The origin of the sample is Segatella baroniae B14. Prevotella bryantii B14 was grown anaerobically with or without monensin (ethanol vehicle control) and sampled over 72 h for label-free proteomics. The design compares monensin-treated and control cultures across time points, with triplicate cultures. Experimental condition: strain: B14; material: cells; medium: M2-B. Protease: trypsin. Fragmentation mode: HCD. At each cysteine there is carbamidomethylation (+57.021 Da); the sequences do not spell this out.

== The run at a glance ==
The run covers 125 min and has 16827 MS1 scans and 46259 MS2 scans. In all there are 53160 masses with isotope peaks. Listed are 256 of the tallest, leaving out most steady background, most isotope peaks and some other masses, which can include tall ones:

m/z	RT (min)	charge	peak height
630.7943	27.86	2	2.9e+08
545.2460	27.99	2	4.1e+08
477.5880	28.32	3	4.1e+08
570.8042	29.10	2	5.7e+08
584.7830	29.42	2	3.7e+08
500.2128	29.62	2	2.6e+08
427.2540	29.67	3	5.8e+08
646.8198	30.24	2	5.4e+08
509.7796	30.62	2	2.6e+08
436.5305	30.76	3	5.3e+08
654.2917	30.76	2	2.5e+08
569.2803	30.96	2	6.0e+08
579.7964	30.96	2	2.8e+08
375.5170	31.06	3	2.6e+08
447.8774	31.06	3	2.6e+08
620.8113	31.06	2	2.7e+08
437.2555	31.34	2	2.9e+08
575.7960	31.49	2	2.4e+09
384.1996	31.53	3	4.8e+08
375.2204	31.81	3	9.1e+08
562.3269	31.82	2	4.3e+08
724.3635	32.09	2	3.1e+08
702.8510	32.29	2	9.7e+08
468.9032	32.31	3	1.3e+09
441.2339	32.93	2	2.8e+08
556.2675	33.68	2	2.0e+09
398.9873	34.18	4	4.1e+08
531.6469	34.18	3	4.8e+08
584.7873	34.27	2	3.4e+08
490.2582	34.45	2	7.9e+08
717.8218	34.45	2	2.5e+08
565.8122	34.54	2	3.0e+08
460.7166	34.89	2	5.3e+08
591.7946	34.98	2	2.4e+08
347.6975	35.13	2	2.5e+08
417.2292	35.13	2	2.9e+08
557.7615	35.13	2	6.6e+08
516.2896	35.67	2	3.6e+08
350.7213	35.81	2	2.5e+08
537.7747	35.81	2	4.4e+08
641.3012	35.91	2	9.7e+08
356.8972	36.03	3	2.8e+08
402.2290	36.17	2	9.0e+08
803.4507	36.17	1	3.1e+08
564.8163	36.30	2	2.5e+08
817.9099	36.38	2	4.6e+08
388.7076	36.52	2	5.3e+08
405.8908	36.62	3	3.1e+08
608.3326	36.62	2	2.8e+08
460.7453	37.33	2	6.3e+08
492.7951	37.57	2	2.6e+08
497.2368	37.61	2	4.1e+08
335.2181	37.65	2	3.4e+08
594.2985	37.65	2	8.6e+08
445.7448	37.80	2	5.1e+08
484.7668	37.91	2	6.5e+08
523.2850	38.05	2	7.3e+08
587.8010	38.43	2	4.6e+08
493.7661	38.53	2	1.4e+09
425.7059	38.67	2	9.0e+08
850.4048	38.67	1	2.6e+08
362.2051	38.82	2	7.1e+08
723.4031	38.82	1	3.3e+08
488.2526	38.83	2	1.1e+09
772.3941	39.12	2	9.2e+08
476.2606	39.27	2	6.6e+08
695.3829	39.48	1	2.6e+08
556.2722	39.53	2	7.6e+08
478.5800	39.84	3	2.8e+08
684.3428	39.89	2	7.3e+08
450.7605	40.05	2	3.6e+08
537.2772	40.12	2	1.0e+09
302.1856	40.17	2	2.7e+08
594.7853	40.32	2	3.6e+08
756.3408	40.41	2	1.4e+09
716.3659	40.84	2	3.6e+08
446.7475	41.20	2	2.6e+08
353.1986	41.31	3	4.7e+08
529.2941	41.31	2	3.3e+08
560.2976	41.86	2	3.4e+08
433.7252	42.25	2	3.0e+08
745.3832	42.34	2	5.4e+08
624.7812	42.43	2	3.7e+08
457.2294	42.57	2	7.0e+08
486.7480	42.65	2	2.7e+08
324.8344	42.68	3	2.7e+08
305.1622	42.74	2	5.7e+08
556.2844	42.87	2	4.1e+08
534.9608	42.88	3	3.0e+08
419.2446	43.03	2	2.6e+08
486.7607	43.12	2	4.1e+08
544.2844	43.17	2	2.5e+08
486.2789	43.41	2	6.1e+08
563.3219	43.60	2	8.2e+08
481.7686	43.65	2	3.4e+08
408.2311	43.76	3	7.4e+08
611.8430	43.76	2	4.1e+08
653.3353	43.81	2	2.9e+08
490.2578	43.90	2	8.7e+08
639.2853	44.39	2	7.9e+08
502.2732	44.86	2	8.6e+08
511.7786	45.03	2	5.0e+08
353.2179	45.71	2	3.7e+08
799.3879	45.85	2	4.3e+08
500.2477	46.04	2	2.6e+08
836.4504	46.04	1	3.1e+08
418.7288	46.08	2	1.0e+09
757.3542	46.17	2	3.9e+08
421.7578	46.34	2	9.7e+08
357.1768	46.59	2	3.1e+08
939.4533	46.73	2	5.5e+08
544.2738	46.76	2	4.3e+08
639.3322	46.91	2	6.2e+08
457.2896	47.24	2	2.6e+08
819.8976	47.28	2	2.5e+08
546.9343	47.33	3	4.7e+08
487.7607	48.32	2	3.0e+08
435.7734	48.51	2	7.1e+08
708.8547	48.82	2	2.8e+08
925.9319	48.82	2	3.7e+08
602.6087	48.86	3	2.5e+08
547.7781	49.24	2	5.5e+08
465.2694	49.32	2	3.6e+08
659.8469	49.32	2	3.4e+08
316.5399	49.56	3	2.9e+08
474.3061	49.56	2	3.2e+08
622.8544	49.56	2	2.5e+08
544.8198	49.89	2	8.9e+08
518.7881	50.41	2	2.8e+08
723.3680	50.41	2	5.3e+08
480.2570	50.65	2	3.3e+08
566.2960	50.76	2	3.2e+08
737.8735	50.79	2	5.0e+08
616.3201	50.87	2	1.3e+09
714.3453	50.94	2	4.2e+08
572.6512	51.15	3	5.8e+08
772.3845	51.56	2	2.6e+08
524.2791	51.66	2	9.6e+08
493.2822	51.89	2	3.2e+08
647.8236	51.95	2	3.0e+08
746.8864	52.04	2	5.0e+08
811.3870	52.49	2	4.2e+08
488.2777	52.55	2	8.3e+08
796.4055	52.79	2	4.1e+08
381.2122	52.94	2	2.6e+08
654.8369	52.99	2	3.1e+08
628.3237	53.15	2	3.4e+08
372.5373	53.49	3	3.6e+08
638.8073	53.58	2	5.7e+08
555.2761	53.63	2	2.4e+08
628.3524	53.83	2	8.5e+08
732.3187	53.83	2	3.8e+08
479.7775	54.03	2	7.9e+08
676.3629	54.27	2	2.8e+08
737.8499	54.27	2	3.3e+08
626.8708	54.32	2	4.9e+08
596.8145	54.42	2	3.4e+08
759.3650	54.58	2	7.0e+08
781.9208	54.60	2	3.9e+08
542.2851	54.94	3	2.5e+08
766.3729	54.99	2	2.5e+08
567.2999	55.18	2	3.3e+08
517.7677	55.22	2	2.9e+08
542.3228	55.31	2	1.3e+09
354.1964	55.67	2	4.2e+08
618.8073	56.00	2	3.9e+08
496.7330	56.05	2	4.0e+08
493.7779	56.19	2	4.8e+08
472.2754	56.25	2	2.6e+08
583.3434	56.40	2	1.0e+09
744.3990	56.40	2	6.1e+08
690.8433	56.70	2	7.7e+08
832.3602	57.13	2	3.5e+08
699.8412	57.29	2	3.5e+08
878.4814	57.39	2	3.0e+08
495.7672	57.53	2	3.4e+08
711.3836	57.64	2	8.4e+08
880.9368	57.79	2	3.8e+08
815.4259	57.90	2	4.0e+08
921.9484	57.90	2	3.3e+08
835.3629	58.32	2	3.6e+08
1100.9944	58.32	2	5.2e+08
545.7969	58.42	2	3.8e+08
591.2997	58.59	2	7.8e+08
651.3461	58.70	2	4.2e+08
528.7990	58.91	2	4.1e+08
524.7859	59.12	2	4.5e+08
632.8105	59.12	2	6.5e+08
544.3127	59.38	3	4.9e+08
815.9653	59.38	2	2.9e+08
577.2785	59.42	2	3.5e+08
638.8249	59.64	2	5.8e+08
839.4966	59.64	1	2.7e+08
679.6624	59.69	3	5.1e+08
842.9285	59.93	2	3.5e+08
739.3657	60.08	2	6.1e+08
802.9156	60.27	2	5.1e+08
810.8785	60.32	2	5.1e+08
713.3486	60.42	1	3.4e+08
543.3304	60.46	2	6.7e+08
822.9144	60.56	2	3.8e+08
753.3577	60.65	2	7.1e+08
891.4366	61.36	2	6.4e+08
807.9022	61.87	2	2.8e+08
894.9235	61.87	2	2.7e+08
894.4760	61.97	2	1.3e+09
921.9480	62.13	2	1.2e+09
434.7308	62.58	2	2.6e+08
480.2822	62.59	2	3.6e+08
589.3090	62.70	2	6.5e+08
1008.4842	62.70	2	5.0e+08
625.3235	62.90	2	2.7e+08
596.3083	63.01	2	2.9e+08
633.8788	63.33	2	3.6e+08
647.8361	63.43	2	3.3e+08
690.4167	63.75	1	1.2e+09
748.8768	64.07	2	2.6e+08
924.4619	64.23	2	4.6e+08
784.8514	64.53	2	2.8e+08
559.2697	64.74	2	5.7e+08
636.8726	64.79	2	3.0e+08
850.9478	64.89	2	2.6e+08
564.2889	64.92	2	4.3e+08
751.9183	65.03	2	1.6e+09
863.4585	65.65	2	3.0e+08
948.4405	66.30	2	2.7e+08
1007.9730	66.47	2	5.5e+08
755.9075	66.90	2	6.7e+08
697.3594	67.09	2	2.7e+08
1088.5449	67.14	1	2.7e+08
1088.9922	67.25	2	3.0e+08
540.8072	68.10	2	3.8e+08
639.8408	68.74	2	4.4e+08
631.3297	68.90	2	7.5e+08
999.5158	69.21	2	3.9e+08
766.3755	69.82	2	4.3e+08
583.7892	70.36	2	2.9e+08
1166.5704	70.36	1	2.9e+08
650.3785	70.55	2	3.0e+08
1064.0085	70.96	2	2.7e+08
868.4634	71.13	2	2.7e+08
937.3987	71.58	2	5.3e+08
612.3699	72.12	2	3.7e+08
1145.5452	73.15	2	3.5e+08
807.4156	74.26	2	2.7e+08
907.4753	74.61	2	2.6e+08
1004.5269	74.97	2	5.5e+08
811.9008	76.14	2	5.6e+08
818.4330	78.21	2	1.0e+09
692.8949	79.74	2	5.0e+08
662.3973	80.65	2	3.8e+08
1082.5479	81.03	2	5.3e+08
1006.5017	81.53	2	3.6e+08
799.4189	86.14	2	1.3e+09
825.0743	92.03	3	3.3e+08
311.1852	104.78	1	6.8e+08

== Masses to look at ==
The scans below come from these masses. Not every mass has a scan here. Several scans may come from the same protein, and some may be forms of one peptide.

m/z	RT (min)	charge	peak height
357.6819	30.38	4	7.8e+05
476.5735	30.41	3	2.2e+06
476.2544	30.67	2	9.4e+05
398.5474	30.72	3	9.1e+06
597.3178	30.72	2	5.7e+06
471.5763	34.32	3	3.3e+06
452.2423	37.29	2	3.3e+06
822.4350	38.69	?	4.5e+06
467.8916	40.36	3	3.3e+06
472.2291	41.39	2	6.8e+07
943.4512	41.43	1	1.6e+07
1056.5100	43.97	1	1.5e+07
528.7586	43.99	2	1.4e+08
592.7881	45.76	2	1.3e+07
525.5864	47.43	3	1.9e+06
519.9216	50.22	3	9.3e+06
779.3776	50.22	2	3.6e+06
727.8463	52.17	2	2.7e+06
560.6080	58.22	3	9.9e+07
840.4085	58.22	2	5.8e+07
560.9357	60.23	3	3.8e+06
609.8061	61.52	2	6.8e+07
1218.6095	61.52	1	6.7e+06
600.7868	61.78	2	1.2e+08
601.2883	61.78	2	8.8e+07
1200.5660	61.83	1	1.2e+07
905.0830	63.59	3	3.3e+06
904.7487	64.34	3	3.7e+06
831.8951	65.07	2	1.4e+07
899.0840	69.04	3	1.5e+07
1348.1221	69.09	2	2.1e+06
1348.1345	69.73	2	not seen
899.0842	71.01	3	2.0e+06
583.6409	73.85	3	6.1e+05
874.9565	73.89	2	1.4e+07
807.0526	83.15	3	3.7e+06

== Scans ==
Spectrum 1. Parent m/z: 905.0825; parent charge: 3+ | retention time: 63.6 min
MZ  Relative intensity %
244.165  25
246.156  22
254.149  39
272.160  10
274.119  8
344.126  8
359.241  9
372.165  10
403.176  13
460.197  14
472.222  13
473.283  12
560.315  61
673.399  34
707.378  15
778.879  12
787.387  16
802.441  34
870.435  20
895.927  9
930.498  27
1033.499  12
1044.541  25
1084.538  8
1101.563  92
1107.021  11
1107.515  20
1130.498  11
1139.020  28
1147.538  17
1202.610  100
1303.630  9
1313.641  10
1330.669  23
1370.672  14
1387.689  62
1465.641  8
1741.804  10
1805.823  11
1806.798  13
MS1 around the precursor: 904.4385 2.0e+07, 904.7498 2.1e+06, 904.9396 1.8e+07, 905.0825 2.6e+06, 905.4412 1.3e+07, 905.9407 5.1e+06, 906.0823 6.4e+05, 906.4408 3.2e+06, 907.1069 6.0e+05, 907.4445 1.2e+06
Matched peaks:
244.165  y2
707.378  y6
870.435  y7
1033.499  y8
1147.538  y9
1303.630  y11
1805.823  y15
1139.020  y19^2
272.160  b3
1465.641  b13
1741.804  y15-CH4SO
1107.021  y19-CH4SO^2
254.149  b3-H2O
344.126  int(PMD)
472.222  int(PMDK)
1107.515  y19-CH4SO^2 M+1
ID: ASIYPMDKPM[Oxidation]EEGVNYYTTFNPK picked at isotope +2
Reliability: tentative, 60%
Alternative assignments: ASIYPM[Oxidation]DKPMEEGVNYYTTFNPK picked at isotope +2 (speculative, 30%); something else (speculative, 10%)
Too few site-determining ions to place the modification firmly.

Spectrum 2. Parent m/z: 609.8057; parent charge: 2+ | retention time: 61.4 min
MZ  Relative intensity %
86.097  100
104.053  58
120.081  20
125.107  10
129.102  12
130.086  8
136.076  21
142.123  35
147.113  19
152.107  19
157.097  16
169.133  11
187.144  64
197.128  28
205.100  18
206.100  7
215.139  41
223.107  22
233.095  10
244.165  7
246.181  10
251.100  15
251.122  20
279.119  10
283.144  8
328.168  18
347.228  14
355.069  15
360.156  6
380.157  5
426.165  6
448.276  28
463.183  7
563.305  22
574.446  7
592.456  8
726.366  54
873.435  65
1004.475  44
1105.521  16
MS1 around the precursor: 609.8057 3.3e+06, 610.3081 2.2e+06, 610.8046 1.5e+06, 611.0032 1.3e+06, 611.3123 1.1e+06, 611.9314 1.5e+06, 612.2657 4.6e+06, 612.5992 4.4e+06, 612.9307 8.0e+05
Matched peaks:
147.113  y1
246.181  y2
347.228  y3
448.276  y4
563.305  y5
726.366  y6
873.435  y7
1004.475  y8
1105.521  y9
215.139  b2
129.102  y1-H2O
130.086  y1-NH3
197.128  b2-H2O
328.168  b3-H2O
187.144  a2
205.100  int(TM-CO)
233.095  int(TM)
426.165  int(FYD)
86.097  imm. L/I
104.053  imm. M
120.081  imm. F
136.076  imm. Y
ID: LTMFYDTTVK
Reliability: firm, 99%

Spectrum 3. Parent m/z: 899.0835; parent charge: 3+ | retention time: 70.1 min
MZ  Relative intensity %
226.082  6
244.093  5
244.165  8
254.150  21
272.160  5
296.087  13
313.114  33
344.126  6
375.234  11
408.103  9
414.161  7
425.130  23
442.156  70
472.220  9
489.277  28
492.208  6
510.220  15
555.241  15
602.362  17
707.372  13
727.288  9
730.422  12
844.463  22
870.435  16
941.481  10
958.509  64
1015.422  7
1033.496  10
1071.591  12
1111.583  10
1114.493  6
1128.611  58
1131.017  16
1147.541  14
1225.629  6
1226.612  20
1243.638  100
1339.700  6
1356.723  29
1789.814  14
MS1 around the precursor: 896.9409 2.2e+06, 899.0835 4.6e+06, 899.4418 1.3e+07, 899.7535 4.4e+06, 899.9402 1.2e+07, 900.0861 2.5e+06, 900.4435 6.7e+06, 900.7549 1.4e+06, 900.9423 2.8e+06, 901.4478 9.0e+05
Matched peaks:
244.165  y2
707.372  y6
870.435  y7
1033.496  y8
1147.541  y9
1789.814  y15
1131.017  y19^2
272.160  b3
254.150  b3-H2O
ID: ASIYPMDKPMEEGVNYYTTFNPK
Reliability: good, 90%

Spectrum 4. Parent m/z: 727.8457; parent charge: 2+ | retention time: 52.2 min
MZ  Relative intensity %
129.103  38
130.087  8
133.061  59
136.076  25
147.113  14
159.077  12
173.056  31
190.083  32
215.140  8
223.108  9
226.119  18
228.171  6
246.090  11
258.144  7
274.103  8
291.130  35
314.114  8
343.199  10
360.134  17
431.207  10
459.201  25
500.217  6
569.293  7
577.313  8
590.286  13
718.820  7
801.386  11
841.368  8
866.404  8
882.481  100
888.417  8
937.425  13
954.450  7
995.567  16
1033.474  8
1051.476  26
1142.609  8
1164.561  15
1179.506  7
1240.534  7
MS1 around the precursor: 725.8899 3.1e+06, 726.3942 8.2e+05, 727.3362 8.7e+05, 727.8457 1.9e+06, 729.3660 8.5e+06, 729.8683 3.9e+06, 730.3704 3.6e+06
Matched peaks:
133.061  y1
190.083  y2
291.130  y3
228.171  b2
343.199  b3
569.293  b5
801.386  b7
888.417  b8
1051.476  b9
1164.561  b10
173.056  y2-NH3
274.103  y3-NH3
1033.474  b9-H2O
159.077  int(TG)
215.140  int(IT)
136.076  imm. Y
ID: VKDPETMSYITGN
Reliability: firm, 99%

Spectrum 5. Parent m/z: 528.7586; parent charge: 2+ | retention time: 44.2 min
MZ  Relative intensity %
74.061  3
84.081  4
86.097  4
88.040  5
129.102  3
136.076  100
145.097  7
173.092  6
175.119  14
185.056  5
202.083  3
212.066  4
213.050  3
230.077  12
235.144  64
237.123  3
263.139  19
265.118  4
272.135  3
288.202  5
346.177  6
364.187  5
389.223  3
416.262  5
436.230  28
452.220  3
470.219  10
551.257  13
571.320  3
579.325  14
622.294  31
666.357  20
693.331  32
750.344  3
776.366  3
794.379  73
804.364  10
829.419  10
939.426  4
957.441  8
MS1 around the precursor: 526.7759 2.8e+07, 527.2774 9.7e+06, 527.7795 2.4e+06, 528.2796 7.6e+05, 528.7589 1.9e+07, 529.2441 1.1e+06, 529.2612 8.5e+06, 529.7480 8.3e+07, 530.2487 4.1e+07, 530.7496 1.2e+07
Matched peaks:
175.119  y1
436.230  y3
551.257  y4
622.294  y5
693.331  y6
794.379  y7
957.441  y8
263.139  b2
364.187  b3
272.135  y2-NH3
776.366  y7-H2O
939.426  y8-H2O
470.219  y8-H2O^2
346.177  b3-H2O
750.344  b7-H2O
235.144  a2
145.097  int(TA-CO)
173.092  int(TA)
237.123  int(YT-CO)
265.118  int(YT)
74.061  imm. T
88.040  imm. D
136.076  imm. Y
ID: VYTAADFNR
Reliability: firm, 99%
Likely also present: DNYSYQLR, 2+, precursor 529.75. Ions: b2 230.077, y2 288.202, y3 416.262, y4 579.325, y5 666.357, y6 829.419

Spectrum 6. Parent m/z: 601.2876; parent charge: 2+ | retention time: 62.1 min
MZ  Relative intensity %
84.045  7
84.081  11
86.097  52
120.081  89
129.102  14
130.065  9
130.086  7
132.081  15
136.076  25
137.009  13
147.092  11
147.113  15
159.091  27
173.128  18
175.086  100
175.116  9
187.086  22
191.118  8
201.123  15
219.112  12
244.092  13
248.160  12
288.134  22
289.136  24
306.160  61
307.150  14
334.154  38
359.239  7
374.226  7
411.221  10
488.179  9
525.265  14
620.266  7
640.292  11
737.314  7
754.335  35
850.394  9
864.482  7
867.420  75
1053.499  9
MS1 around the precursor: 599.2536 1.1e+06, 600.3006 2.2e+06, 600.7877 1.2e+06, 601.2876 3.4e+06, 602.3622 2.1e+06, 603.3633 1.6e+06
Matched peaks:
147.113  y1
248.160  y2
411.221  y3
525.265  y4
640.292  y5
754.335  y6
867.420  y7
1053.499  y8
334.154  b2
129.102  y1-H2O
130.086  y1-NH3
737.314  y6-NH3
850.394  y7-NH3
306.160  a2
84.081  imm. K-NH3
86.097  imm. L/I
120.081  imm. F
136.076  imm. Y
159.091  imm. W
ID: FWLNDNYTK picked at isotope +1
Reliability: firm, 99%

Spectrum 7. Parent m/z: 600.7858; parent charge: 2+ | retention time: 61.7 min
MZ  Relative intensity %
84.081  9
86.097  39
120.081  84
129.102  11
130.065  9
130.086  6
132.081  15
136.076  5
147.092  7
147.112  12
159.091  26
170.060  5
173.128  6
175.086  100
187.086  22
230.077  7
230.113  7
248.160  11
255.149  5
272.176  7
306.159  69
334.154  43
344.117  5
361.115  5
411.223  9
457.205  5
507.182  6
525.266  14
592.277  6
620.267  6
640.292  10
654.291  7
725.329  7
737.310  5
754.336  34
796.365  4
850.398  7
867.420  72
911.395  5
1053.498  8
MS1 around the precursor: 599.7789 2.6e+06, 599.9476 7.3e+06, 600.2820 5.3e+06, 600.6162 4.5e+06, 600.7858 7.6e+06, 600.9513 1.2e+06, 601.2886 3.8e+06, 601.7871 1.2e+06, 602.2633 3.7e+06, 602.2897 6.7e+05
Matched peaks:
147.112  y1
248.160  y2
411.223  y3
525.266  y4
640.292  y5
754.336  y6
867.420  y7
1053.498  y8
334.154  b2
129.102  y1-H2O
130.086  y1-NH3
737.310  y6-NH3
850.398  y7-NH3
306.159  a2
592.277  parent-NH3^2
230.077  int(ND)
344.117  int(NDN)
457.205  int(LNDN)
507.182  int(NDNY)
84.081  imm. K-NH3
86.097  imm. L/I
120.081  imm. F
136.076  imm. Y
159.091  imm. W
ID: FWLNDNYTK
Reliability: firm, 99%
Likely also present: AGTLTQSDIDAACEAFK, 3+, precursor 599.95. Ions: b3 230.113, y5 654.291, y6 725.329, y7 796.365, y8 911.395

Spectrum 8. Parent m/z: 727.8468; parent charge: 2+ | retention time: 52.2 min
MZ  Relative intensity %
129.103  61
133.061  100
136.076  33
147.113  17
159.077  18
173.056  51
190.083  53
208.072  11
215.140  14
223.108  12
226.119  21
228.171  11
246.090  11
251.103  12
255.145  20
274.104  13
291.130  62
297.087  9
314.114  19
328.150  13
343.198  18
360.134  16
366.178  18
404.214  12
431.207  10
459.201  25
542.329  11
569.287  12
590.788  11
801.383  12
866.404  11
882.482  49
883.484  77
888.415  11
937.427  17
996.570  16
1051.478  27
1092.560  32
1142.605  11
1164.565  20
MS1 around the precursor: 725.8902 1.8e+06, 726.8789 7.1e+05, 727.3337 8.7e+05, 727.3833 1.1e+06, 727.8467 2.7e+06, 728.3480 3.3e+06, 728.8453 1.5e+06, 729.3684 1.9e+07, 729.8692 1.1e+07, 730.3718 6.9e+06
Same precursor as scan 4 and at about the same time. Shared peaks include scan 4's b3, b7, b8, b9, b10, y1, y2 and y3.
Matched peaks:
133.061  y1
190.083  y2
291.130  y3
404.214  y4
228.171  b2
343.198  b3
801.383  b7
888.415  b8
1051.478  b9
1164.565  b10
173.056  y2-NH3
274.104  y3-NH3
159.077  int(TG)
215.140  int(IT)
223.108  int(SY-CO)
251.103  int(SY)
328.150  int(PET)
136.076  imm. Y
ID: VKDPETMSYITGN
Reliability: firm, 99%

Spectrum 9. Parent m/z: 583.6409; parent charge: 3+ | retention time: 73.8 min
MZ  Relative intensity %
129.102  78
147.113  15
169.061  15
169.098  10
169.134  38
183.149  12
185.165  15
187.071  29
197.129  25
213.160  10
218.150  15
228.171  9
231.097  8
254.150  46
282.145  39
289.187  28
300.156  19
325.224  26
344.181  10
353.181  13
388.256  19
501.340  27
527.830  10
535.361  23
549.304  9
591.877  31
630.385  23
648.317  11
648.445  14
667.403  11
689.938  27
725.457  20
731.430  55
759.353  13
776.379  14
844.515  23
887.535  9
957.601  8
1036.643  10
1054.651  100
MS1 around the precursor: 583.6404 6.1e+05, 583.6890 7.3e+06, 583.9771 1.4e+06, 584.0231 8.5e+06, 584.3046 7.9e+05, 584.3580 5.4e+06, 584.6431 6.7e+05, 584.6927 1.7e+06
Matched peaks:
147.113  y1
648.317  y6
776.379  y7
213.160  b2
129.102  y1-H2O
759.353  y7-NH3
185.165  a2
ID: IVADFLNSIQTVDGEK
Reliability: good, 90%
Likely also present: EGIAPVKPILTELVAAK, 3+, precursor 583.69. Ions: b2 187.071, y2 218.150, y3 289.187, b3 300.156, y4 388.256, y5 501.340, y6 630.385, y7 731.430, y8 844.515, y9 957.601, y10 1054.651

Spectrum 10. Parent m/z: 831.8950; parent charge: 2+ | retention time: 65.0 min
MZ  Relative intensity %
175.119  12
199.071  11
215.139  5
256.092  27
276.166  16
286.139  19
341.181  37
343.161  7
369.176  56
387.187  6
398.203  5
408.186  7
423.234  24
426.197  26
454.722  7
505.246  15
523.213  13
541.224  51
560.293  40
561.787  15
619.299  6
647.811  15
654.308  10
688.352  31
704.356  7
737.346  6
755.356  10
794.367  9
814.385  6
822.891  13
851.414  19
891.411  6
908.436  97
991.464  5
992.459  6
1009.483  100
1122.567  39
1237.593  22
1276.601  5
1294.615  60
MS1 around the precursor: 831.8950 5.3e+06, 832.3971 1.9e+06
Matched peaks:
175.119  y1
276.166  y2
423.234  y3
560.293  y4
688.352  y5
851.414  y6
908.436  y7
454.722  y7^2
1009.483  y8
505.246  y8^2
1122.567  y9
561.787  y9^2
1237.593  y10
619.299  y10^2
1294.615  y11
647.811  y11^2
704.356  y12^2
199.071  b2
256.092  b3
369.176  b4
426.197  b5
541.224  b6
654.308  b7
755.356  b8
891.411  y7-NH3
991.464  y8-H2O
992.459  y8-NH3
1276.601  y11-H2O
408.186  b5-H2O
523.213  b6-H2O
737.346  b8-H2O
794.367  b9-H2O
341.181  a4
398.203  a5
822.891  parent-H2O^2
215.139  int(LT)
286.139  int(LGD)
343.161  int(GLGD)
387.187  int(GDLT)
ID: TN[Ammonia-loss]GLGDLTGYQHFTR
Reliability: fair, 75%
Alternative assignments: something else (speculative, 25%)

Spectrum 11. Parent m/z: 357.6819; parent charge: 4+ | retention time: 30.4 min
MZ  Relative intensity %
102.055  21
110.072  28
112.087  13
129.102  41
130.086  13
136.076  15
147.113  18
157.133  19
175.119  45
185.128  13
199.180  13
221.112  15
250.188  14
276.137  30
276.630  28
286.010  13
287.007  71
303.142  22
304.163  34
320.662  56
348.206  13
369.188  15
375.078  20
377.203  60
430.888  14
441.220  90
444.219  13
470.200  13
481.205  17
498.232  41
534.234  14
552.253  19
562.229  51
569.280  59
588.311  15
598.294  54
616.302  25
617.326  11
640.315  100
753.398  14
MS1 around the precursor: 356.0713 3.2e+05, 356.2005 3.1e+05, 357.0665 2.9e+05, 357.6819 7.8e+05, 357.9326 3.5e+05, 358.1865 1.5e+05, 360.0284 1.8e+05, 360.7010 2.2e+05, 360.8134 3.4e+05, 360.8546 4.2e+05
Matched peaks:
175.119  y1
304.163  y2
441.220  y3
221.112  y3^2
569.280  y4
640.315  y5
320.662  y5^2
753.398  y6
377.203  y6^2
562.229  b4
552.253  y4-NH3
276.137  y4-H2O^2
276.630  y4-NH3^2
369.188  b3-CH4SO
498.232  b4-CH4SO
534.234  a4
157.133  int(LA-CO)
185.128  int(LA)
102.055  imm. E
110.072  imm. H
112.087  imm. R-NH3
ID: M[Oxidation]REEILAQHER
Reliability: firm, 99%

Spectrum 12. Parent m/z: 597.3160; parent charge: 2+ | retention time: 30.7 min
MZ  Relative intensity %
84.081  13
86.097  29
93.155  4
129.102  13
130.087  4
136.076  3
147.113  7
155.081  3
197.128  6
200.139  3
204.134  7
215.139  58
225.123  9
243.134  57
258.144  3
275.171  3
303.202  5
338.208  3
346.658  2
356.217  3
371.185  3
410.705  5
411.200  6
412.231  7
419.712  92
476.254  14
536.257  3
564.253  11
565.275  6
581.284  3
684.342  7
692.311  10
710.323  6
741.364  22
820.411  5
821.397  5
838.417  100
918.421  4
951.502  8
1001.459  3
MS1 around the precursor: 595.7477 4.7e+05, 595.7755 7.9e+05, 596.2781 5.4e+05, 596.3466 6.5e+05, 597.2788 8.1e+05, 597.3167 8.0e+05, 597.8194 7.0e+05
Matched peaks:
147.113  y1
275.171  y2
412.231  y3
684.342  y6
741.364  y7
371.185  y7^2
838.417  y8
419.712  y8^2
951.502  y9
476.254  y9^2
243.134  b2
356.217  b3
129.102  y1-H2O
130.087  y1-NH3
258.144  y2-NH3
820.411  y8-H2O
821.397  y8-NH3
410.705  y8-H2O^2
411.200  y8-NH3^2
225.123  b2-H2O
338.208  b3-H2O
215.139  a2
155.081  int(PG)
564.253  int(PGGSQH)
84.081  imm. K-NH3
86.097  imm. L/I
ID: EILPGGSQHQK
Reliability: firm, 99%

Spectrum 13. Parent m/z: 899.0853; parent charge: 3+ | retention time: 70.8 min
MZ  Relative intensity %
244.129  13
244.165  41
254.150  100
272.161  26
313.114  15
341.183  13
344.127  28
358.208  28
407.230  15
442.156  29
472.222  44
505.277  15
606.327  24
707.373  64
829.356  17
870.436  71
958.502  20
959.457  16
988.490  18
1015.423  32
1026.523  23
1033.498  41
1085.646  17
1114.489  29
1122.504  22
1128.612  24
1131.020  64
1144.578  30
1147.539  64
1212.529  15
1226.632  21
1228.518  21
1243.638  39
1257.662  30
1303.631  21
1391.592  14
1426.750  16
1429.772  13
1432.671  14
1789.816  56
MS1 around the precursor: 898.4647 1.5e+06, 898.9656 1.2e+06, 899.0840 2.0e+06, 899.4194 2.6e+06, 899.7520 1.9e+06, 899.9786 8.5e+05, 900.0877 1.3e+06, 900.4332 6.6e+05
Same precursor as scan 3. Shared peaks include scan 3's b3, y2, y6, y7, y8, y9, y15 and y19^2.
Matched peaks:
244.165  y2
358.208  y3
505.277  y4
606.327  y5
707.373  y6
870.436  y7
1033.498  y8
1147.539  y9
1303.631  y11
1432.671  y12
1789.816  y15
959.457  y16^2
1131.020  y19^2
272.161  b3
341.183  y3-NH3
1122.504  y19-NH3^2
254.150  b3-H2O
244.129  int(DK)
344.127  int(PMD)
472.222  int(PMDK)
ID: ASIYPMDKPMEEGVNYYTTFNPK
Reliability: firm, 99%

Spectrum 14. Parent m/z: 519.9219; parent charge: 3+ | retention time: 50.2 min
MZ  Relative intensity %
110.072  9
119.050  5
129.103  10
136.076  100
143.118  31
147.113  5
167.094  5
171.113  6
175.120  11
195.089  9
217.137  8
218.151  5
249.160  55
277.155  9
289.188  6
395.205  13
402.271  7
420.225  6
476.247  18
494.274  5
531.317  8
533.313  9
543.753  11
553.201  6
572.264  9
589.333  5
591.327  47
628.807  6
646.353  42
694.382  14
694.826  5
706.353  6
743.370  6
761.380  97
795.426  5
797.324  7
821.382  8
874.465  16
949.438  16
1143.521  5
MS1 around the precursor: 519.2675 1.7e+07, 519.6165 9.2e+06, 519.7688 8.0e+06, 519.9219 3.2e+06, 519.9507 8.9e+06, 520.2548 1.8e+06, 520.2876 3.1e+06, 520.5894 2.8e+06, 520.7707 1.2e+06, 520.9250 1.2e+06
Matched peaks:
175.120  y1
395.205  y3
494.274  y4
591.327  y5
706.353  y6
821.382  y7
949.438  y8
543.753  y9^2
1143.521  y10
572.264  y10^2
628.807  y11^2
171.113  b2
143.118  a2
167.094  int(GH-CO)
195.089  int(GH)
110.072  imm. H
136.076  imm. Y
ID: GIMIGHQDDPVYGR
Reliability: firm, 99%
Likely also present: KQYLQTTYELAAK, 3+, precursor 519.62. Ions: y1 147.113, y2 218.151, y3 289.188, y4 402.271, b3 420.225, y5 531.317, b4 533.313, y6 694.382, y7 795.426

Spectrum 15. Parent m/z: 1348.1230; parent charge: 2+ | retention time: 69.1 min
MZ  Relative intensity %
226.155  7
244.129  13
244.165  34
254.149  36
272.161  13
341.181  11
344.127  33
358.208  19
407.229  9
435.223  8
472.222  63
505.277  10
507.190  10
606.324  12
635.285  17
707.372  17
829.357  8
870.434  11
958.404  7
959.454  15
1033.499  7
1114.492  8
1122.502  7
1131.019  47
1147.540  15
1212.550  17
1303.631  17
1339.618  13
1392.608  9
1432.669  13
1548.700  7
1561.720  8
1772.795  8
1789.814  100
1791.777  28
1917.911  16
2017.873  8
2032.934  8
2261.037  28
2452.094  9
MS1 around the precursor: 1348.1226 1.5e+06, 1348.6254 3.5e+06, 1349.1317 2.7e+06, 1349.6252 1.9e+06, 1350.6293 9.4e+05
The same neutral mass as scan 13, in a different charge state, but 2 min earlier. Recurring here: scan 13's y7, y8, y9, y11, y12, y15, y16^2 and y19^2.
Matched peaks:
244.165  y2
358.208  y3
505.277  y4
606.324  y5
707.372  y6
870.434  y7
1033.499  y8
1147.540  y9
1303.631  y11
1432.669  y12
1561.720  y13
1789.814  y15
1917.911  y16
959.454  y16^2
2032.934  y17
2261.037  y19
1131.019  y19^2
1212.550  y20^2
272.161  b3
435.223  b4
1392.608  b12
1548.700  b14
2452.094  b21
226.155  y2-H2O
341.181  y3-NH3
1772.795  y15-NH3
1122.502  y19-NH3^2
254.149  b3-H2O
407.229  a4
1339.618  parent-NH3^2
244.129  int(DK)
344.127  int(PMD)
472.222  int(PMDK)
507.190  int(YPMD)
ID: ASIYPMDKPMEEGVNYYTTFNPK
Reliability: firm, 99%

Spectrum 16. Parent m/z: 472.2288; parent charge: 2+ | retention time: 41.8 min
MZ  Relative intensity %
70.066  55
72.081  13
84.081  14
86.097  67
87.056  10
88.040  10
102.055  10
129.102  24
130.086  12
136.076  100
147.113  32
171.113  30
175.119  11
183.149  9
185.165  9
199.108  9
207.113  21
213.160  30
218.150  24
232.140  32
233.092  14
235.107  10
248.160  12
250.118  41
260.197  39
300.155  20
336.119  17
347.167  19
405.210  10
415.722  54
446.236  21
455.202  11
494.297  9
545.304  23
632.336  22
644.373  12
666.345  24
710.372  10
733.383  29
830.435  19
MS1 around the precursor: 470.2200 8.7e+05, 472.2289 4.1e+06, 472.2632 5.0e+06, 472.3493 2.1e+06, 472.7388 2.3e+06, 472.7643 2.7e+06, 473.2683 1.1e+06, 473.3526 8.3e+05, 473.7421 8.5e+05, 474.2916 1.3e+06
Matched peaks:
147.113  y1
218.150  y2
494.297  y4
666.345  y6
129.102  y1-H2O
130.086  y1-NH3
87.056  a1
250.118  a2
336.119  int(YGD)
84.081  imm. K-NH3
86.097  imm. L/I
88.040  imm. D
136.076  imm. Y
ID: NYGDYIAK
Reliability: firm, 99%
Likely also present: LPTNLTER, 2+, precursor 472.26. Ions: y1 175.119, y3 405.210, y5 632.336, y6 733.383, y7 830.435

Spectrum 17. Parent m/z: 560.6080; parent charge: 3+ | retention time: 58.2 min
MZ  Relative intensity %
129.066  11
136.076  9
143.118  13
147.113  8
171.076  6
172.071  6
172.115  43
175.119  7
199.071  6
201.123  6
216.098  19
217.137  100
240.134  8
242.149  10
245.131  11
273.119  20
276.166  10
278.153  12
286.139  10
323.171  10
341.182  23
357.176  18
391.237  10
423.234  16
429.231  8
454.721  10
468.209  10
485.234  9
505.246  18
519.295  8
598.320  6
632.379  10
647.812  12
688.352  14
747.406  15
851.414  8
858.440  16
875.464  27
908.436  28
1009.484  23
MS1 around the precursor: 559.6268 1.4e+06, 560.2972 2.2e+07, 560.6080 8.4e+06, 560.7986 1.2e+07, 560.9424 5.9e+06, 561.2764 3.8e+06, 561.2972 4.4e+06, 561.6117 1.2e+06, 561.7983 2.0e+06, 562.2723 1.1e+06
Matched peaks:
175.119  y1
276.166  y2
423.234  y3
688.352  y5
851.414  y6
908.436  y7
454.721  y7^2
1009.484  y8
505.246  y8^2
647.812  y11^2
216.098  b2
273.119  b3
199.071  b2-NH3
286.139  int(LGD)
136.076  imm. Y
ID: TNGLGDLTGYQHFTR
Reliability: firm, 99%
Likely also present: MIQDIQIMK, 2+, precursor 560.30. Ions: y1 147.113, b2 245.131, y2 278.153, y3 391.237, y4 519.295, y5 632.379, y6 747.406, y7 875.464

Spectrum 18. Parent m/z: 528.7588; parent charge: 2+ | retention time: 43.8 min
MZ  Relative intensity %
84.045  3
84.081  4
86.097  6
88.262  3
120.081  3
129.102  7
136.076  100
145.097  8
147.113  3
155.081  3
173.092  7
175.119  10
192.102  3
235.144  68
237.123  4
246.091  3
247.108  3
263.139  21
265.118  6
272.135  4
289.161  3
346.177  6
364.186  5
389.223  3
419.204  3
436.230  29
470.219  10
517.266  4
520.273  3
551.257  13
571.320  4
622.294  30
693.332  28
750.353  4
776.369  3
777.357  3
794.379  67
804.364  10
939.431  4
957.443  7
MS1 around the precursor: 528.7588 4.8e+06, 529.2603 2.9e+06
The same precursor as scan 5 and at about the same time. The peaks in common include scan 5's b3, y1, y3, y4, y5, y6, y7 and y8.
Matched peaks:
175.119  y1
289.161  y2
436.230  y3
551.257  y4
622.294  y5
693.332  y6
794.379  y7
957.443  y8
263.139  b2
364.186  b3
272.135  y2-NH3
419.204  y3-NH3
776.369  y7-H2O
777.357  y7-NH3
939.431  y8-H2O
470.219  y8-H2O^2
346.177  b3-H2O
750.353  b7-H2O
235.144  a2
145.097  int(TA-CO)
155.081  int(TA-H2O)
173.092  int(TA)
237.123  int(YT-CO)
247.108  int(YT-H2O)
265.118  int(YT)
120.081  imm. F
136.076  imm. Y
ID: VYTAADFNR
Reliability: firm, 99%

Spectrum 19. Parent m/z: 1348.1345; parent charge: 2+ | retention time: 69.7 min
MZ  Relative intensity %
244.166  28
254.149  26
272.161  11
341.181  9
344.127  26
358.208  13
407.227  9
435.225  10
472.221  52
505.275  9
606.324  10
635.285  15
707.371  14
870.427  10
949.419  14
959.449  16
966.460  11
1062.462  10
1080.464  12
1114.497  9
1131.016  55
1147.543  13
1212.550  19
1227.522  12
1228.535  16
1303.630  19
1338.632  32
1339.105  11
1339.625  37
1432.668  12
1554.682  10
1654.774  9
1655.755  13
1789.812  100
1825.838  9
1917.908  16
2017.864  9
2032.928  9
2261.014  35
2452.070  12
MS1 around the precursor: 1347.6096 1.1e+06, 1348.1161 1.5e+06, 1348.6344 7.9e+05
The same neutral mass as scan 13, at another charge. Recurring here: scan 13's y6, y7, y9, y11, y12, y15, y16^2 and y19^2.
Matched peaks:
244.166  y2
358.208  y3
505.275  y4
606.324  y5
707.371  y6
870.427  y7
1147.543  y9
1303.630  y11
1432.668  y12
1789.812  y15
1917.908  y16
959.449  y16^2
2032.928  y17
2261.014  y19
1131.016  y19^2
1212.550  y20^2
272.161  b3
435.225  b4
1825.838  b16
2452.070  b21
341.181  y3-NH3
254.149  b3-H2O
407.227  a4
1339.105  parent-H2O^2
1339.625  parent-NH3^2
344.127  int(PMD)
472.221  int(PMDK)
ID: ASIYPMDKPMEEGVNYYTTFNPK
Reliability: good, 90%

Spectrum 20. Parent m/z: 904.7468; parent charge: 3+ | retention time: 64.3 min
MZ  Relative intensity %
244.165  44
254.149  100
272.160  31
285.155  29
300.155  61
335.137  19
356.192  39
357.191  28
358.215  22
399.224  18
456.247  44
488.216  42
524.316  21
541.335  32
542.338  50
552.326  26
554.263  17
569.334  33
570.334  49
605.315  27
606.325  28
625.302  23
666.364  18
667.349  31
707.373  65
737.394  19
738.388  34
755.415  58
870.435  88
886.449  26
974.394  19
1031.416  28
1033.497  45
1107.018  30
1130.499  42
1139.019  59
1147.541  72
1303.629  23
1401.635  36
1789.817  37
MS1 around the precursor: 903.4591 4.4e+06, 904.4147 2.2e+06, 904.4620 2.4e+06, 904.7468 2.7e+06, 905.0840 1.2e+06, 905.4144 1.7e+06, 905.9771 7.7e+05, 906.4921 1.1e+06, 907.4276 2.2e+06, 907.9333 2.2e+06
Matched peaks:
244.165  y2
606.325  y5
707.373  y6
870.435  y7
1033.497  y8
1147.541  y9
1303.629  y11
1789.817  y15
1139.019  y19^2
272.160  b3
1107.018  y19-CH4SO^2
254.149  b3-H2O
1401.635  b13-CH4SO
488.216  int(PM[Oxidation]DK)
ID: ASIYPM[Oxidation]DKPMEEGVNYYTTFNPK picked at isotope +1
Reliability: fair, 65%
Alternative assignments: ASIYPMDKPM[Oxidation]EEGVNYYTTFNPK picked at isotope +1 (speculative, 30%)
Too few site-determining ions to place the modification firmly.

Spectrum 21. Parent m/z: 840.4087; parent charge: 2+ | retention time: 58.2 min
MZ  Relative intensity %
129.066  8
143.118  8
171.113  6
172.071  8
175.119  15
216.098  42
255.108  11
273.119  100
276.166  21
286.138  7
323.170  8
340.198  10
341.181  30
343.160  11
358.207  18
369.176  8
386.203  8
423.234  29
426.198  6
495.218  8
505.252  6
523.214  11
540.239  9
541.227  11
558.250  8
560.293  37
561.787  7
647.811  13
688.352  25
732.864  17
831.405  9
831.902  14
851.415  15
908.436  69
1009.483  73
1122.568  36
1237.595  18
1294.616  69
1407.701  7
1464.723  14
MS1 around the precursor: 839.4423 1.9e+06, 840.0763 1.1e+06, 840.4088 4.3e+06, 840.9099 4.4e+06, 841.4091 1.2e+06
The same neutral mass as scan 17, at another charge and at about the same time. The peaks in common include scan 17's y1, y2, y3, y5, y6, y7, y8 and y11^2.
Matched peaks:
175.119  y1
276.166  y2
423.234  y3
560.293  y4
688.352  y5
851.415  y6
908.436  y7
1009.483  y8
1122.568  y9
561.787  y9^2
1237.595  y10
1294.616  y11
647.811  y11^2
1407.701  y12
1464.723  y13
732.864  y13^2
216.098  b2
273.119  b3
386.203  b4
558.250  b6
255.108  b3-H2O
369.176  b4-NH3
426.198  b5-NH3
540.239  b6-H2O
541.227  b6-NH3
358.207  a4
831.405  parent-H2O^2
831.902  parent-NH3^2
143.118  int(GL-CO)
171.113  int(GL)
172.071  int(NG)
286.138  int(LGD)
343.160  int(GLGD)
ID: TNGLGDLTGYQHFTR
Reliability: firm, 99%

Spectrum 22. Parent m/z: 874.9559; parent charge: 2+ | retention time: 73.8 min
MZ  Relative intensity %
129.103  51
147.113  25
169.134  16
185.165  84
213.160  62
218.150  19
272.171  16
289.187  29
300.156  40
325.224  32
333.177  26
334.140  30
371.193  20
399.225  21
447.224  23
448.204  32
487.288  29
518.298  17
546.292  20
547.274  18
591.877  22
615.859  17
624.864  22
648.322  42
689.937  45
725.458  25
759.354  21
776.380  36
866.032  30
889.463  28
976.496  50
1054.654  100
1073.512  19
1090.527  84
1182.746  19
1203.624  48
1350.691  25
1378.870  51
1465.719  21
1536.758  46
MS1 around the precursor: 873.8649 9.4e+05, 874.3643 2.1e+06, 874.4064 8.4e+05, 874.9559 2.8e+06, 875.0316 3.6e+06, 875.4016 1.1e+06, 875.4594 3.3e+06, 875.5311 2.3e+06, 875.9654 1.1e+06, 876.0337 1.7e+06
The same neutral mass as scan 9, in a different charge state and at about the same time. The peaks in common include scan 9's b2, y1, y6 and y7.
Matched peaks:
147.113  y1
333.177  y3
448.204  y4
547.274  y5
648.322  y6
776.380  y7
889.463  y8
976.496  y9
1203.624  y11
1350.691  y12
1465.719  y13
1536.758  y14
213.160  b2
399.225  b4
546.292  b5
129.103  y1-H2O
759.354  y7-NH3
1073.512  y10-NH3
185.165  a2
518.298  a5
334.140  int(ADF)
447.224  int(ADFL)
ID: IVADFLNSIQTVDGEK
Reliability: firm, 99%
Likely also present: EGIAPVKPILTELVAAK, 2+, precursor 875.03. Ions: y2 218.150, y3 289.187, b3 300.156, b4 371.193, y10 1054.654, y11 1182.746, y13 1378.870

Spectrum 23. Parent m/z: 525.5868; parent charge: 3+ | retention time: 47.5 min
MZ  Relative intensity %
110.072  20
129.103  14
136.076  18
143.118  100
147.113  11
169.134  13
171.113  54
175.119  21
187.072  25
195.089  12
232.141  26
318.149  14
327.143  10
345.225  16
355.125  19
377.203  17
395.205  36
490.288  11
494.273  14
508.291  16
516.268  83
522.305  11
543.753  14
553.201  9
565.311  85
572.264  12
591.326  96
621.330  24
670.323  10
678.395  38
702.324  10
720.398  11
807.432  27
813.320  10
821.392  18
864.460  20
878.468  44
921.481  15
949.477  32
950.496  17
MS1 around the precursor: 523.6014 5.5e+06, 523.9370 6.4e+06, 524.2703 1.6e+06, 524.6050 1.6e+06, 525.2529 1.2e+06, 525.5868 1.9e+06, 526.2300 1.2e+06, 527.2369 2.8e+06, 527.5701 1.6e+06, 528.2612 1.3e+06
Matched peaks:
175.119  y1
232.141  y2
395.205  y3
494.273  y4
591.326  y5
543.753  y9^2
572.264  y10^2
702.324  y12^2
171.113  b2
318.149  b3
670.323  y12-CH4SO^2
143.118  a2
195.089  int(GH)
110.072  imm. H
136.076  imm. Y
ID: GIM[Oxidation]IGHQDDPVYGR picked at isotope +1
Reliability: firm, 99%

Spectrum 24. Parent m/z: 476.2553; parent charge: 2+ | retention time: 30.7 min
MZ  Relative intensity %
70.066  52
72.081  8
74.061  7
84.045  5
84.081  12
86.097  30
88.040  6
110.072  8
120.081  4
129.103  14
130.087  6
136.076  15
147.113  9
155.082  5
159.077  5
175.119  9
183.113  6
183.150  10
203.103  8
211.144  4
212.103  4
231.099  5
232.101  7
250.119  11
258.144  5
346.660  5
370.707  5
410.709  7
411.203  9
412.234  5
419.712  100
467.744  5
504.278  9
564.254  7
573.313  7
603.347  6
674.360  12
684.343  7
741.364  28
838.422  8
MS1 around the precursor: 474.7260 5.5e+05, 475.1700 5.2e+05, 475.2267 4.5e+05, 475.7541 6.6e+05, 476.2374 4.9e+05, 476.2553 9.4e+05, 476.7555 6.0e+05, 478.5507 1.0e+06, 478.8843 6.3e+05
Compared with scan 12, this peptide measures about 242.12 Da lighter. Shared peaks include scan 12's y1, y3, y6, y7, y8 and y8^2.
Matched peaks:
147.113  y1
412.234  y3
684.343  y6
741.364  y7
838.422  y8
419.712  y8^2
211.144  b2
129.103  y1-H2O
130.087  y1-NH3
258.144  y2-NH3
410.709  y8-H2O^2
411.203  y8-NH3^2
183.150  a2
467.744  parent-NH3^2
155.082  int(PG)
212.103  int(PGG)
564.254  int(PGGSQH)
70.066  imm. P
84.045  imm. Q-NH3
84.081  imm. K-NH3
86.097  imm. L/I
110.072  imm. H
ID: LPGGSQHQK
Reliability: firm, 99%

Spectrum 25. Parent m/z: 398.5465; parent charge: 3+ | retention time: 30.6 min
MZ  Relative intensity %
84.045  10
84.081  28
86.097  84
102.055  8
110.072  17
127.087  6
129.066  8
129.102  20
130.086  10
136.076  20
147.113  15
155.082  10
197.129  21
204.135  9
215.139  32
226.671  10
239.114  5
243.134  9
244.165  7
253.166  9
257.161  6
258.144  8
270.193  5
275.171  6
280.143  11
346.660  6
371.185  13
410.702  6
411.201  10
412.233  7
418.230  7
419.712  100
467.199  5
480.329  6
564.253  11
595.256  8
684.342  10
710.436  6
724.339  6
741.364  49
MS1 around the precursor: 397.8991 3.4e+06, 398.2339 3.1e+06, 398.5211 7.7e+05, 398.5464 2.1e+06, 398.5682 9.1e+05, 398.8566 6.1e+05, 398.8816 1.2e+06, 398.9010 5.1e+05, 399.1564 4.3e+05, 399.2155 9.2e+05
The same neutral mass as scan 12, in a different charge state and at about the same time. The peaks in common include scan 12's b2, y1, y2, y3, y6, y7, y7^2 and y8^2.
Matched peaks:
147.113  y1
275.171  y2
412.233  y3
684.342  y6
741.364  y7
371.185  y7^2
419.712  y8^2
280.143  y8^3
243.134  b2
129.102  y1-H2O
130.086  y1-NH3
257.161  y2-H2O
258.144  y2-NH3
724.339  y7-NH3
410.702  y8-H2O^2
411.201  y8-NH3^2
102.055  a1
215.139  a2
127.087  int(PG-CO)
155.082  int(PG)
564.253  int(PGGSQH)
84.045  imm. E-H2O
84.081  imm. K-NH3
86.097  imm. L/I
110.072  imm. H
ID: EILPGGSQHQK
Reliability: firm, 99%

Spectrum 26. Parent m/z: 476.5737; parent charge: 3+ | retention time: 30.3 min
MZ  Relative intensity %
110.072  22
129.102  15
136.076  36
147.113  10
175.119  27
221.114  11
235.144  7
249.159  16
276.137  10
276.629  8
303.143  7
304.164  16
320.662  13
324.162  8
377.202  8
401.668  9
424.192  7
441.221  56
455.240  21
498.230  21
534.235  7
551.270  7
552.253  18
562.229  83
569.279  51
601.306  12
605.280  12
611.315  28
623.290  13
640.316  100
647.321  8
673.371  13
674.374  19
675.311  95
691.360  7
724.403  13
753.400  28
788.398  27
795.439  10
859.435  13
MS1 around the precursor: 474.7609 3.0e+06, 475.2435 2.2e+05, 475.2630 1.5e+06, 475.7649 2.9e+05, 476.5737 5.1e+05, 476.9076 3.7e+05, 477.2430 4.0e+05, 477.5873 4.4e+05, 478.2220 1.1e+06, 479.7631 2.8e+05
The same neutral mass as scan 11, in a different charge state and at about the same time. Recurring here: scan 11's y2, y3, y3^2, y4, y5, y5^2, y6 and y6^2.
Matched peaks:
175.119  y1
304.164  y2
441.221  y3
221.114  y3^2
569.279  y4
640.316  y5
320.662  y5^2
753.400  y6
377.202  y6^2
562.229  b4
675.311  b5
788.398  b6
859.435  b7
424.192  y3-NH3
551.270  y4-H2O
552.253  y4-NH3
276.137  y4-H2O^2
276.629  y4-NH3^2
623.290  y5-NH3
498.230  b4-CH4SO
611.315  b5-CH4SO
724.403  b6-CH4SO
795.439  b7-CH4SO
534.235  a4
647.321  a5
455.240  parent-CH4SO^3
110.072  imm. H
ID: M[Oxidation]REEILAQHER
Reliability: firm, 99%

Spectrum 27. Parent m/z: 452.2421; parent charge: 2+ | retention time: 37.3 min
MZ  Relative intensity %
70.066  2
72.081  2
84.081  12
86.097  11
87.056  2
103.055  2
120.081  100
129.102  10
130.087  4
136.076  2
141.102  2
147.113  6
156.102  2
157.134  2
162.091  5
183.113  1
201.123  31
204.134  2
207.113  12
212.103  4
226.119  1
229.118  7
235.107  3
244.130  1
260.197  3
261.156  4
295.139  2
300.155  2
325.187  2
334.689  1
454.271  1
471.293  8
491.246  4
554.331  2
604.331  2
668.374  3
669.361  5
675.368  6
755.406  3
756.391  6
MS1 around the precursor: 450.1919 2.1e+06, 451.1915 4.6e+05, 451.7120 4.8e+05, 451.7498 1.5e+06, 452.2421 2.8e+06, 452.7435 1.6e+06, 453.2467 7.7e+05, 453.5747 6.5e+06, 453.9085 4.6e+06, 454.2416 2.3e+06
Matched peaks:
147.113  y1
261.156  y2
491.246  y4
604.331  y5
675.368  y6
229.118  b2
300.155  b3
129.102  y1-H2O
130.087  y1-NH3
244.130  y2-NH3
201.123  a2
84.081  imm. K-NH3
86.097  imm. L/I
87.056  imm. N
ID: DIAITENK
Reliability: firm, 99%

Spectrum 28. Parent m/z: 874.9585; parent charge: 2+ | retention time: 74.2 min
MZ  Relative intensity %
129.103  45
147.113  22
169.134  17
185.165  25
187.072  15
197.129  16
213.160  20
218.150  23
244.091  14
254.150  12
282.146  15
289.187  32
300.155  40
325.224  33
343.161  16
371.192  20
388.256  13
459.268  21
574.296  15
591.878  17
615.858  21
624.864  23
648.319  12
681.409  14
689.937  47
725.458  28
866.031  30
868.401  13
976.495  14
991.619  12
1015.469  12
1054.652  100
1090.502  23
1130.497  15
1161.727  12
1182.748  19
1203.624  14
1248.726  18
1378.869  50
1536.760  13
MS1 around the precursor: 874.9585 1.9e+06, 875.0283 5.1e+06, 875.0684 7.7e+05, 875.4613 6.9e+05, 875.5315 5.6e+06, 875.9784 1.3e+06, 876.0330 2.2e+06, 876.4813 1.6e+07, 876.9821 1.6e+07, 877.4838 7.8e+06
The same neutral mass as scan 9, in a different charge state and at about the same time. Recurring here: scan 9's b2, y1 and y6.
Matched peaks:
147.113  y1
648.319  y6
976.495  y9
1203.624  y11
1536.760  y14
213.160  b2
129.103  y1-H2O
185.165  a2
ID: IVADFLNSIQTVDGEK
Reliability: good, 90%
Likely also present: EGIAPVKPILTELVAAK, 2+, precursor 875.03. Ions: b2 187.072, y2 218.150, y3 289.187, b3 300.155, b4 371.192, y4 388.256, y10 1054.652, y11 1182.748, b12 1248.726, y13 1378.869

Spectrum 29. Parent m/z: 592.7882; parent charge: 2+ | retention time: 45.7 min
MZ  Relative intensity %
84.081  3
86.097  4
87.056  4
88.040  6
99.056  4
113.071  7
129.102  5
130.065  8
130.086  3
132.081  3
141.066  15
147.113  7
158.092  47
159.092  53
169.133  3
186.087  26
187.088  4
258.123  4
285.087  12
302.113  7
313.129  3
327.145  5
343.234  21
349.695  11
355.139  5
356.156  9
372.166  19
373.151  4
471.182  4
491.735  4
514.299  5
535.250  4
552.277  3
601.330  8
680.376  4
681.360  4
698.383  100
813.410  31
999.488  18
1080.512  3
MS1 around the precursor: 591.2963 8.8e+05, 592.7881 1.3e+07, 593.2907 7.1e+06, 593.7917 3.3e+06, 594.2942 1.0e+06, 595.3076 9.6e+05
Matched peaks:
147.113  y1
343.234  y3
514.299  y5
601.330  y6
698.383  y7
349.695  y7^2
813.410  y8
999.488  y9
186.087  b2
372.166  b3
129.102  y1-H2O
130.086  y1-NH3
680.376  y7-H2O
681.360  y7-NH3
491.735  y9-NH3^2
355.139  b3-NH3
87.056  a1
158.092  a2
258.123  int(AW)
302.113  int(WD)
356.156  int(PSGN)
373.151  int(AWD)
552.277  int(PSGNPV)
84.081  imm. K-NH3
88.040  imm. D
159.092  imm. W
ID: NAWDPSGNPVK
Reliability: firm, 99%

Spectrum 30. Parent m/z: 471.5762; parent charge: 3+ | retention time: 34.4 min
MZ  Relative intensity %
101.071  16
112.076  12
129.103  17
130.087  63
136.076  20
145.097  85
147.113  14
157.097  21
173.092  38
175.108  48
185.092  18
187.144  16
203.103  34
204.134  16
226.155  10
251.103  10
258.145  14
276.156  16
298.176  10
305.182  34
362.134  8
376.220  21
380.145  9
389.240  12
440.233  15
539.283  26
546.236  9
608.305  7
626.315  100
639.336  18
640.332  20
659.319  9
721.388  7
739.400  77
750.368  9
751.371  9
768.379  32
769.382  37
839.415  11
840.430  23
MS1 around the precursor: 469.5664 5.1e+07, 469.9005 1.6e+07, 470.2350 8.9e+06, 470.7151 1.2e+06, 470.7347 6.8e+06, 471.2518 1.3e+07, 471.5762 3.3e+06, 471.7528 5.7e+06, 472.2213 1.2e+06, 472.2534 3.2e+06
Matched peaks:
546.236  b4
659.319  b5
101.071  imm. Q
ID: MREEILAQHER picked at isotope +1
Reliability: speculative, 25%
Alternative assignments: SATVTFRTTDGEK (speculative, 15%); something else (tentative, 60%)
Different peptides fit this precursor.

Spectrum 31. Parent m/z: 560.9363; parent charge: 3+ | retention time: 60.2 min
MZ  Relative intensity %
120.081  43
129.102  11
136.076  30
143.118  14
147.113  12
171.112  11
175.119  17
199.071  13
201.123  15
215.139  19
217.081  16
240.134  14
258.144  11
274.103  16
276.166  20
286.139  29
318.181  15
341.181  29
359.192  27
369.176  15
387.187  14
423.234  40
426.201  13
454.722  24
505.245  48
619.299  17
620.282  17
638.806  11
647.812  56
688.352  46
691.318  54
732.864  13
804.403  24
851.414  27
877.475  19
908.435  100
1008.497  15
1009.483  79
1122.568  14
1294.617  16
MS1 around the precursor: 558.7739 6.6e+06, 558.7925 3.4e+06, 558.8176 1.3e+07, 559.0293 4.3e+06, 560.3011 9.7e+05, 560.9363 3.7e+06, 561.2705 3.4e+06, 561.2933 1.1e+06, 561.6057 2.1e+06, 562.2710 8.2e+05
Compared with scan 21, the neutral mass is about 0.98 Da heavier. Recurring here: that scan's y5, y6, y7, y8, y9, y11, y11^2 and y13^2. Shifted by that mass: scan 21's b2 to 217.081, b3 to 274.103, b4 to 387.187.
Matched peaks:
175.119  y1
276.166  y2
423.234  y3
688.352  y5
851.414  y6
908.435  y7
454.722  y7^2
1009.483  y8
505.245  y8^2
1122.568  y9
619.299  y10^2
1294.617  y11
647.812  y11^2
732.864  y13^2
217.081  b2
274.103  b3
387.187  b4
638.806  y11-H2O^2
199.071  b2-H2O
369.176  b4-H2O
426.201  b5-H2O
359.192  a4
143.118  int(GL-CO)
171.112  int(GL)
215.139  int(LT)
286.139  int(N[Deamidated]GL)
120.081  imm. F
136.076  imm. Y
ID: TN[Deamidated]GLGDLTGYQHFTR
Reliability: firm, 98%

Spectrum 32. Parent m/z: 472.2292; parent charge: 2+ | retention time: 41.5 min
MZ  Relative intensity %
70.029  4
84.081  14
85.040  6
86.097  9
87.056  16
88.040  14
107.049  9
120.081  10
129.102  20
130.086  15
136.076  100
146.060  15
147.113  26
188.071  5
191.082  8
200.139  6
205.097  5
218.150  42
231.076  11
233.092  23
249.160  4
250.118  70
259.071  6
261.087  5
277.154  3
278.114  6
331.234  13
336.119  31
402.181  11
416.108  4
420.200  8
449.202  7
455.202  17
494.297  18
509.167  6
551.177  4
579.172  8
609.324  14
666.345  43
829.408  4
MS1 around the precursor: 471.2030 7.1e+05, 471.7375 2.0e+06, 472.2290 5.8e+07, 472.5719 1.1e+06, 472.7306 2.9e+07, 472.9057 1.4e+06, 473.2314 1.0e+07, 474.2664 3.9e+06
The same precursor as scan 16 and at about the same time. Shared peaks include that scan's y1, y2, y4 and y6.
Matched peaks:
147.113  y1
218.150  y2
331.234  y3
494.297  y4
609.324  y5
666.345  y6
829.408  y7
278.114  b2
129.102  y1-H2O
130.086  y1-NH3
200.139  y2-H2O
261.087  b2-NH3
87.056  a1
250.118  a2
249.160  int(YI-CO)
277.154  int(YI)
336.119  int(YGD)
449.202  int(GDYI)
84.081  imm. K-NH3
86.097  imm. L/I
88.040  imm. D
136.076  imm. Y
ID: NYGDYIAK
Reliability: firm, 99%

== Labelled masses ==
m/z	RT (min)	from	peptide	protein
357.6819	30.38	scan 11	M[Oxidation]REEILAQHER	Mannan endo-1,4-beta-mannosidase (D8DY07)
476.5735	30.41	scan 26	M[Oxidation]REEILAQHER	Mannan endo-1,4-beta-mannosidase (D8DY07)
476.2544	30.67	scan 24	LPGGSQHQK	Mannan endo-1,4-beta-mannosidase (D8DY07)
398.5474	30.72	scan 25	EILPGGSQHQK	Mannan endo-1,4-beta-mannosidase (D8DY07)
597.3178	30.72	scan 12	EILPGGSQHQK	Mannan endo-1,4-beta-mannosidase (D8DY07)
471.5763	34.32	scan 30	MREEILAQHER picked at isotope +1 (only a guess)	Mannan endo-1,4-beta-mannosidase (D8DY07), if the peptide is right
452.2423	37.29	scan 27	DIAITENK	Mannan endo-1,4-beta-mannosidase (D8DY07)
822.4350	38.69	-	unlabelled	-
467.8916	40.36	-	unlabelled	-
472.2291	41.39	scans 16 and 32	NYGDYIAK	Putative lipoprotein (D8DWB0)
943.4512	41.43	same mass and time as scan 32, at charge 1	NYGDYIAK	Putative lipoprotein (D8DWB0)
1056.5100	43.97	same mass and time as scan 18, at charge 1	VYTAADFNR	Putative lipoprotein (D8DWB0)
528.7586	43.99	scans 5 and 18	VYTAADFNR	Putative lipoprotein (D8DWB0)
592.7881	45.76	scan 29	NAWDPSGNPVK	Mannan endo-1,4-beta-mannosidase (D8DY07)
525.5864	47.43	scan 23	GIM[Oxidation]IGHQDDPVYGR picked at isotope +1	Mannan endo-1,4-beta-mannosidase (D8DY07)
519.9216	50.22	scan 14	GIMIGHQDDPVYGR	Mannan endo-1,4-beta-mannosidase (D8DY07)
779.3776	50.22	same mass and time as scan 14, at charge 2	GIMIGHQDDPVYGR	Mannan endo-1,4-beta-mannosidase (D8DY07)
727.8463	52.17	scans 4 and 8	VKDPETMSYITGN	Putative lipoprotein (D8DWB0)
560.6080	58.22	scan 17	TNGLGDLTGYQHFTR	Putative lipoprotein (D8DWB0)
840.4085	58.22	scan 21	TNGLGDLTGYQHFTR	Putative lipoprotein (D8DWB0)
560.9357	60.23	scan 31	TN[Deamidated]GLGDLTGYQHFTR	Putative lipoprotein (D8DWB0)
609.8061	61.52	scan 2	LTMFYDTTVK	Putative lipoprotein (D8DWB0)
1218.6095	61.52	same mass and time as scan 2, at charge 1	LTMFYDTTVK	Putative lipoprotein (D8DWB0)
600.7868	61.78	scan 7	FWLNDNYTK	Putative lipoprotein (D8DWB0)
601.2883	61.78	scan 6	FWLNDNYTK picked at isotope +1	Putative lipoprotein (D8DWB0)
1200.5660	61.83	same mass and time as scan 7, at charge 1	FWLNDNYTK	Putative lipoprotein (D8DWB0)
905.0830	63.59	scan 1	ASIYPMDKPM[Oxidation]EEGVNYYTTFNPK picked at isotope +2 (site uncertain)	Putative lipoprotein (D8DWB0)
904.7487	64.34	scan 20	ASIYPM[Oxidation]DKPMEEGVNYYTTFNPK picked at isotope +1 (site uncertain)	Putative lipoprotein (D8DWB0)
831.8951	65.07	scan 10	TN[Ammonia-loss]GLGDLTGYQHFTR (uncertain)	Putative lipoprotein (D8DWB0), if the peptide is right
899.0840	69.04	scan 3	ASIYPMDKPMEEGVNYYTTFNPK	Putative lipoprotein (D8DWB0)
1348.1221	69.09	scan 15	ASIYPMDKPMEEGVNYYTTFNPK	Putative lipoprotein (D8DWB0)
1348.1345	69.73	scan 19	ASIYPMDKPMEEGVNYYTTFNPK	Putative lipoprotein (D8DWB0)
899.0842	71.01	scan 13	ASIYPMDKPMEEGVNYYTTFNPK	Putative lipoprotein (D8DWB0)
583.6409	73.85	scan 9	IVADFLNSIQTVDGEK	Mannan endo-1,4-beta-mannosidase (D8DY07)
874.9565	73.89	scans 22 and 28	IVADFLNSIQTVDGEK	Mannan endo-1,4-beta-mannosidase (D8DY07)
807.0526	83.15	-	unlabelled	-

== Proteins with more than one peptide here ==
- Scans 1, 2, 3, 4, 5, 6, 7, 8, 13, 15, 16, 17, 18, 19, 20, 21, 31 and 32: 7 peptides of Putative lipoprotein (PBR_1938, D8DWB0, Segatella baroniae). These scans cover residues 68-80, 143-165, 179-211, 218-225 and 267-276 of its 507 residues. Scan 10 may belong here too.
- Scans 9, 11, 12, 14, 22, 23, 24, 25, 26, 27, 28 and 29: 7 peptides of Mannan endo-1,4-beta-mannosidase (PBR_0356, D8DY07, Segatella baroniae). These scans cover residues 41-54, 99-109, 127-148, 155-170 and 271-278 of its 357 residues. Scan 30 may belong here too.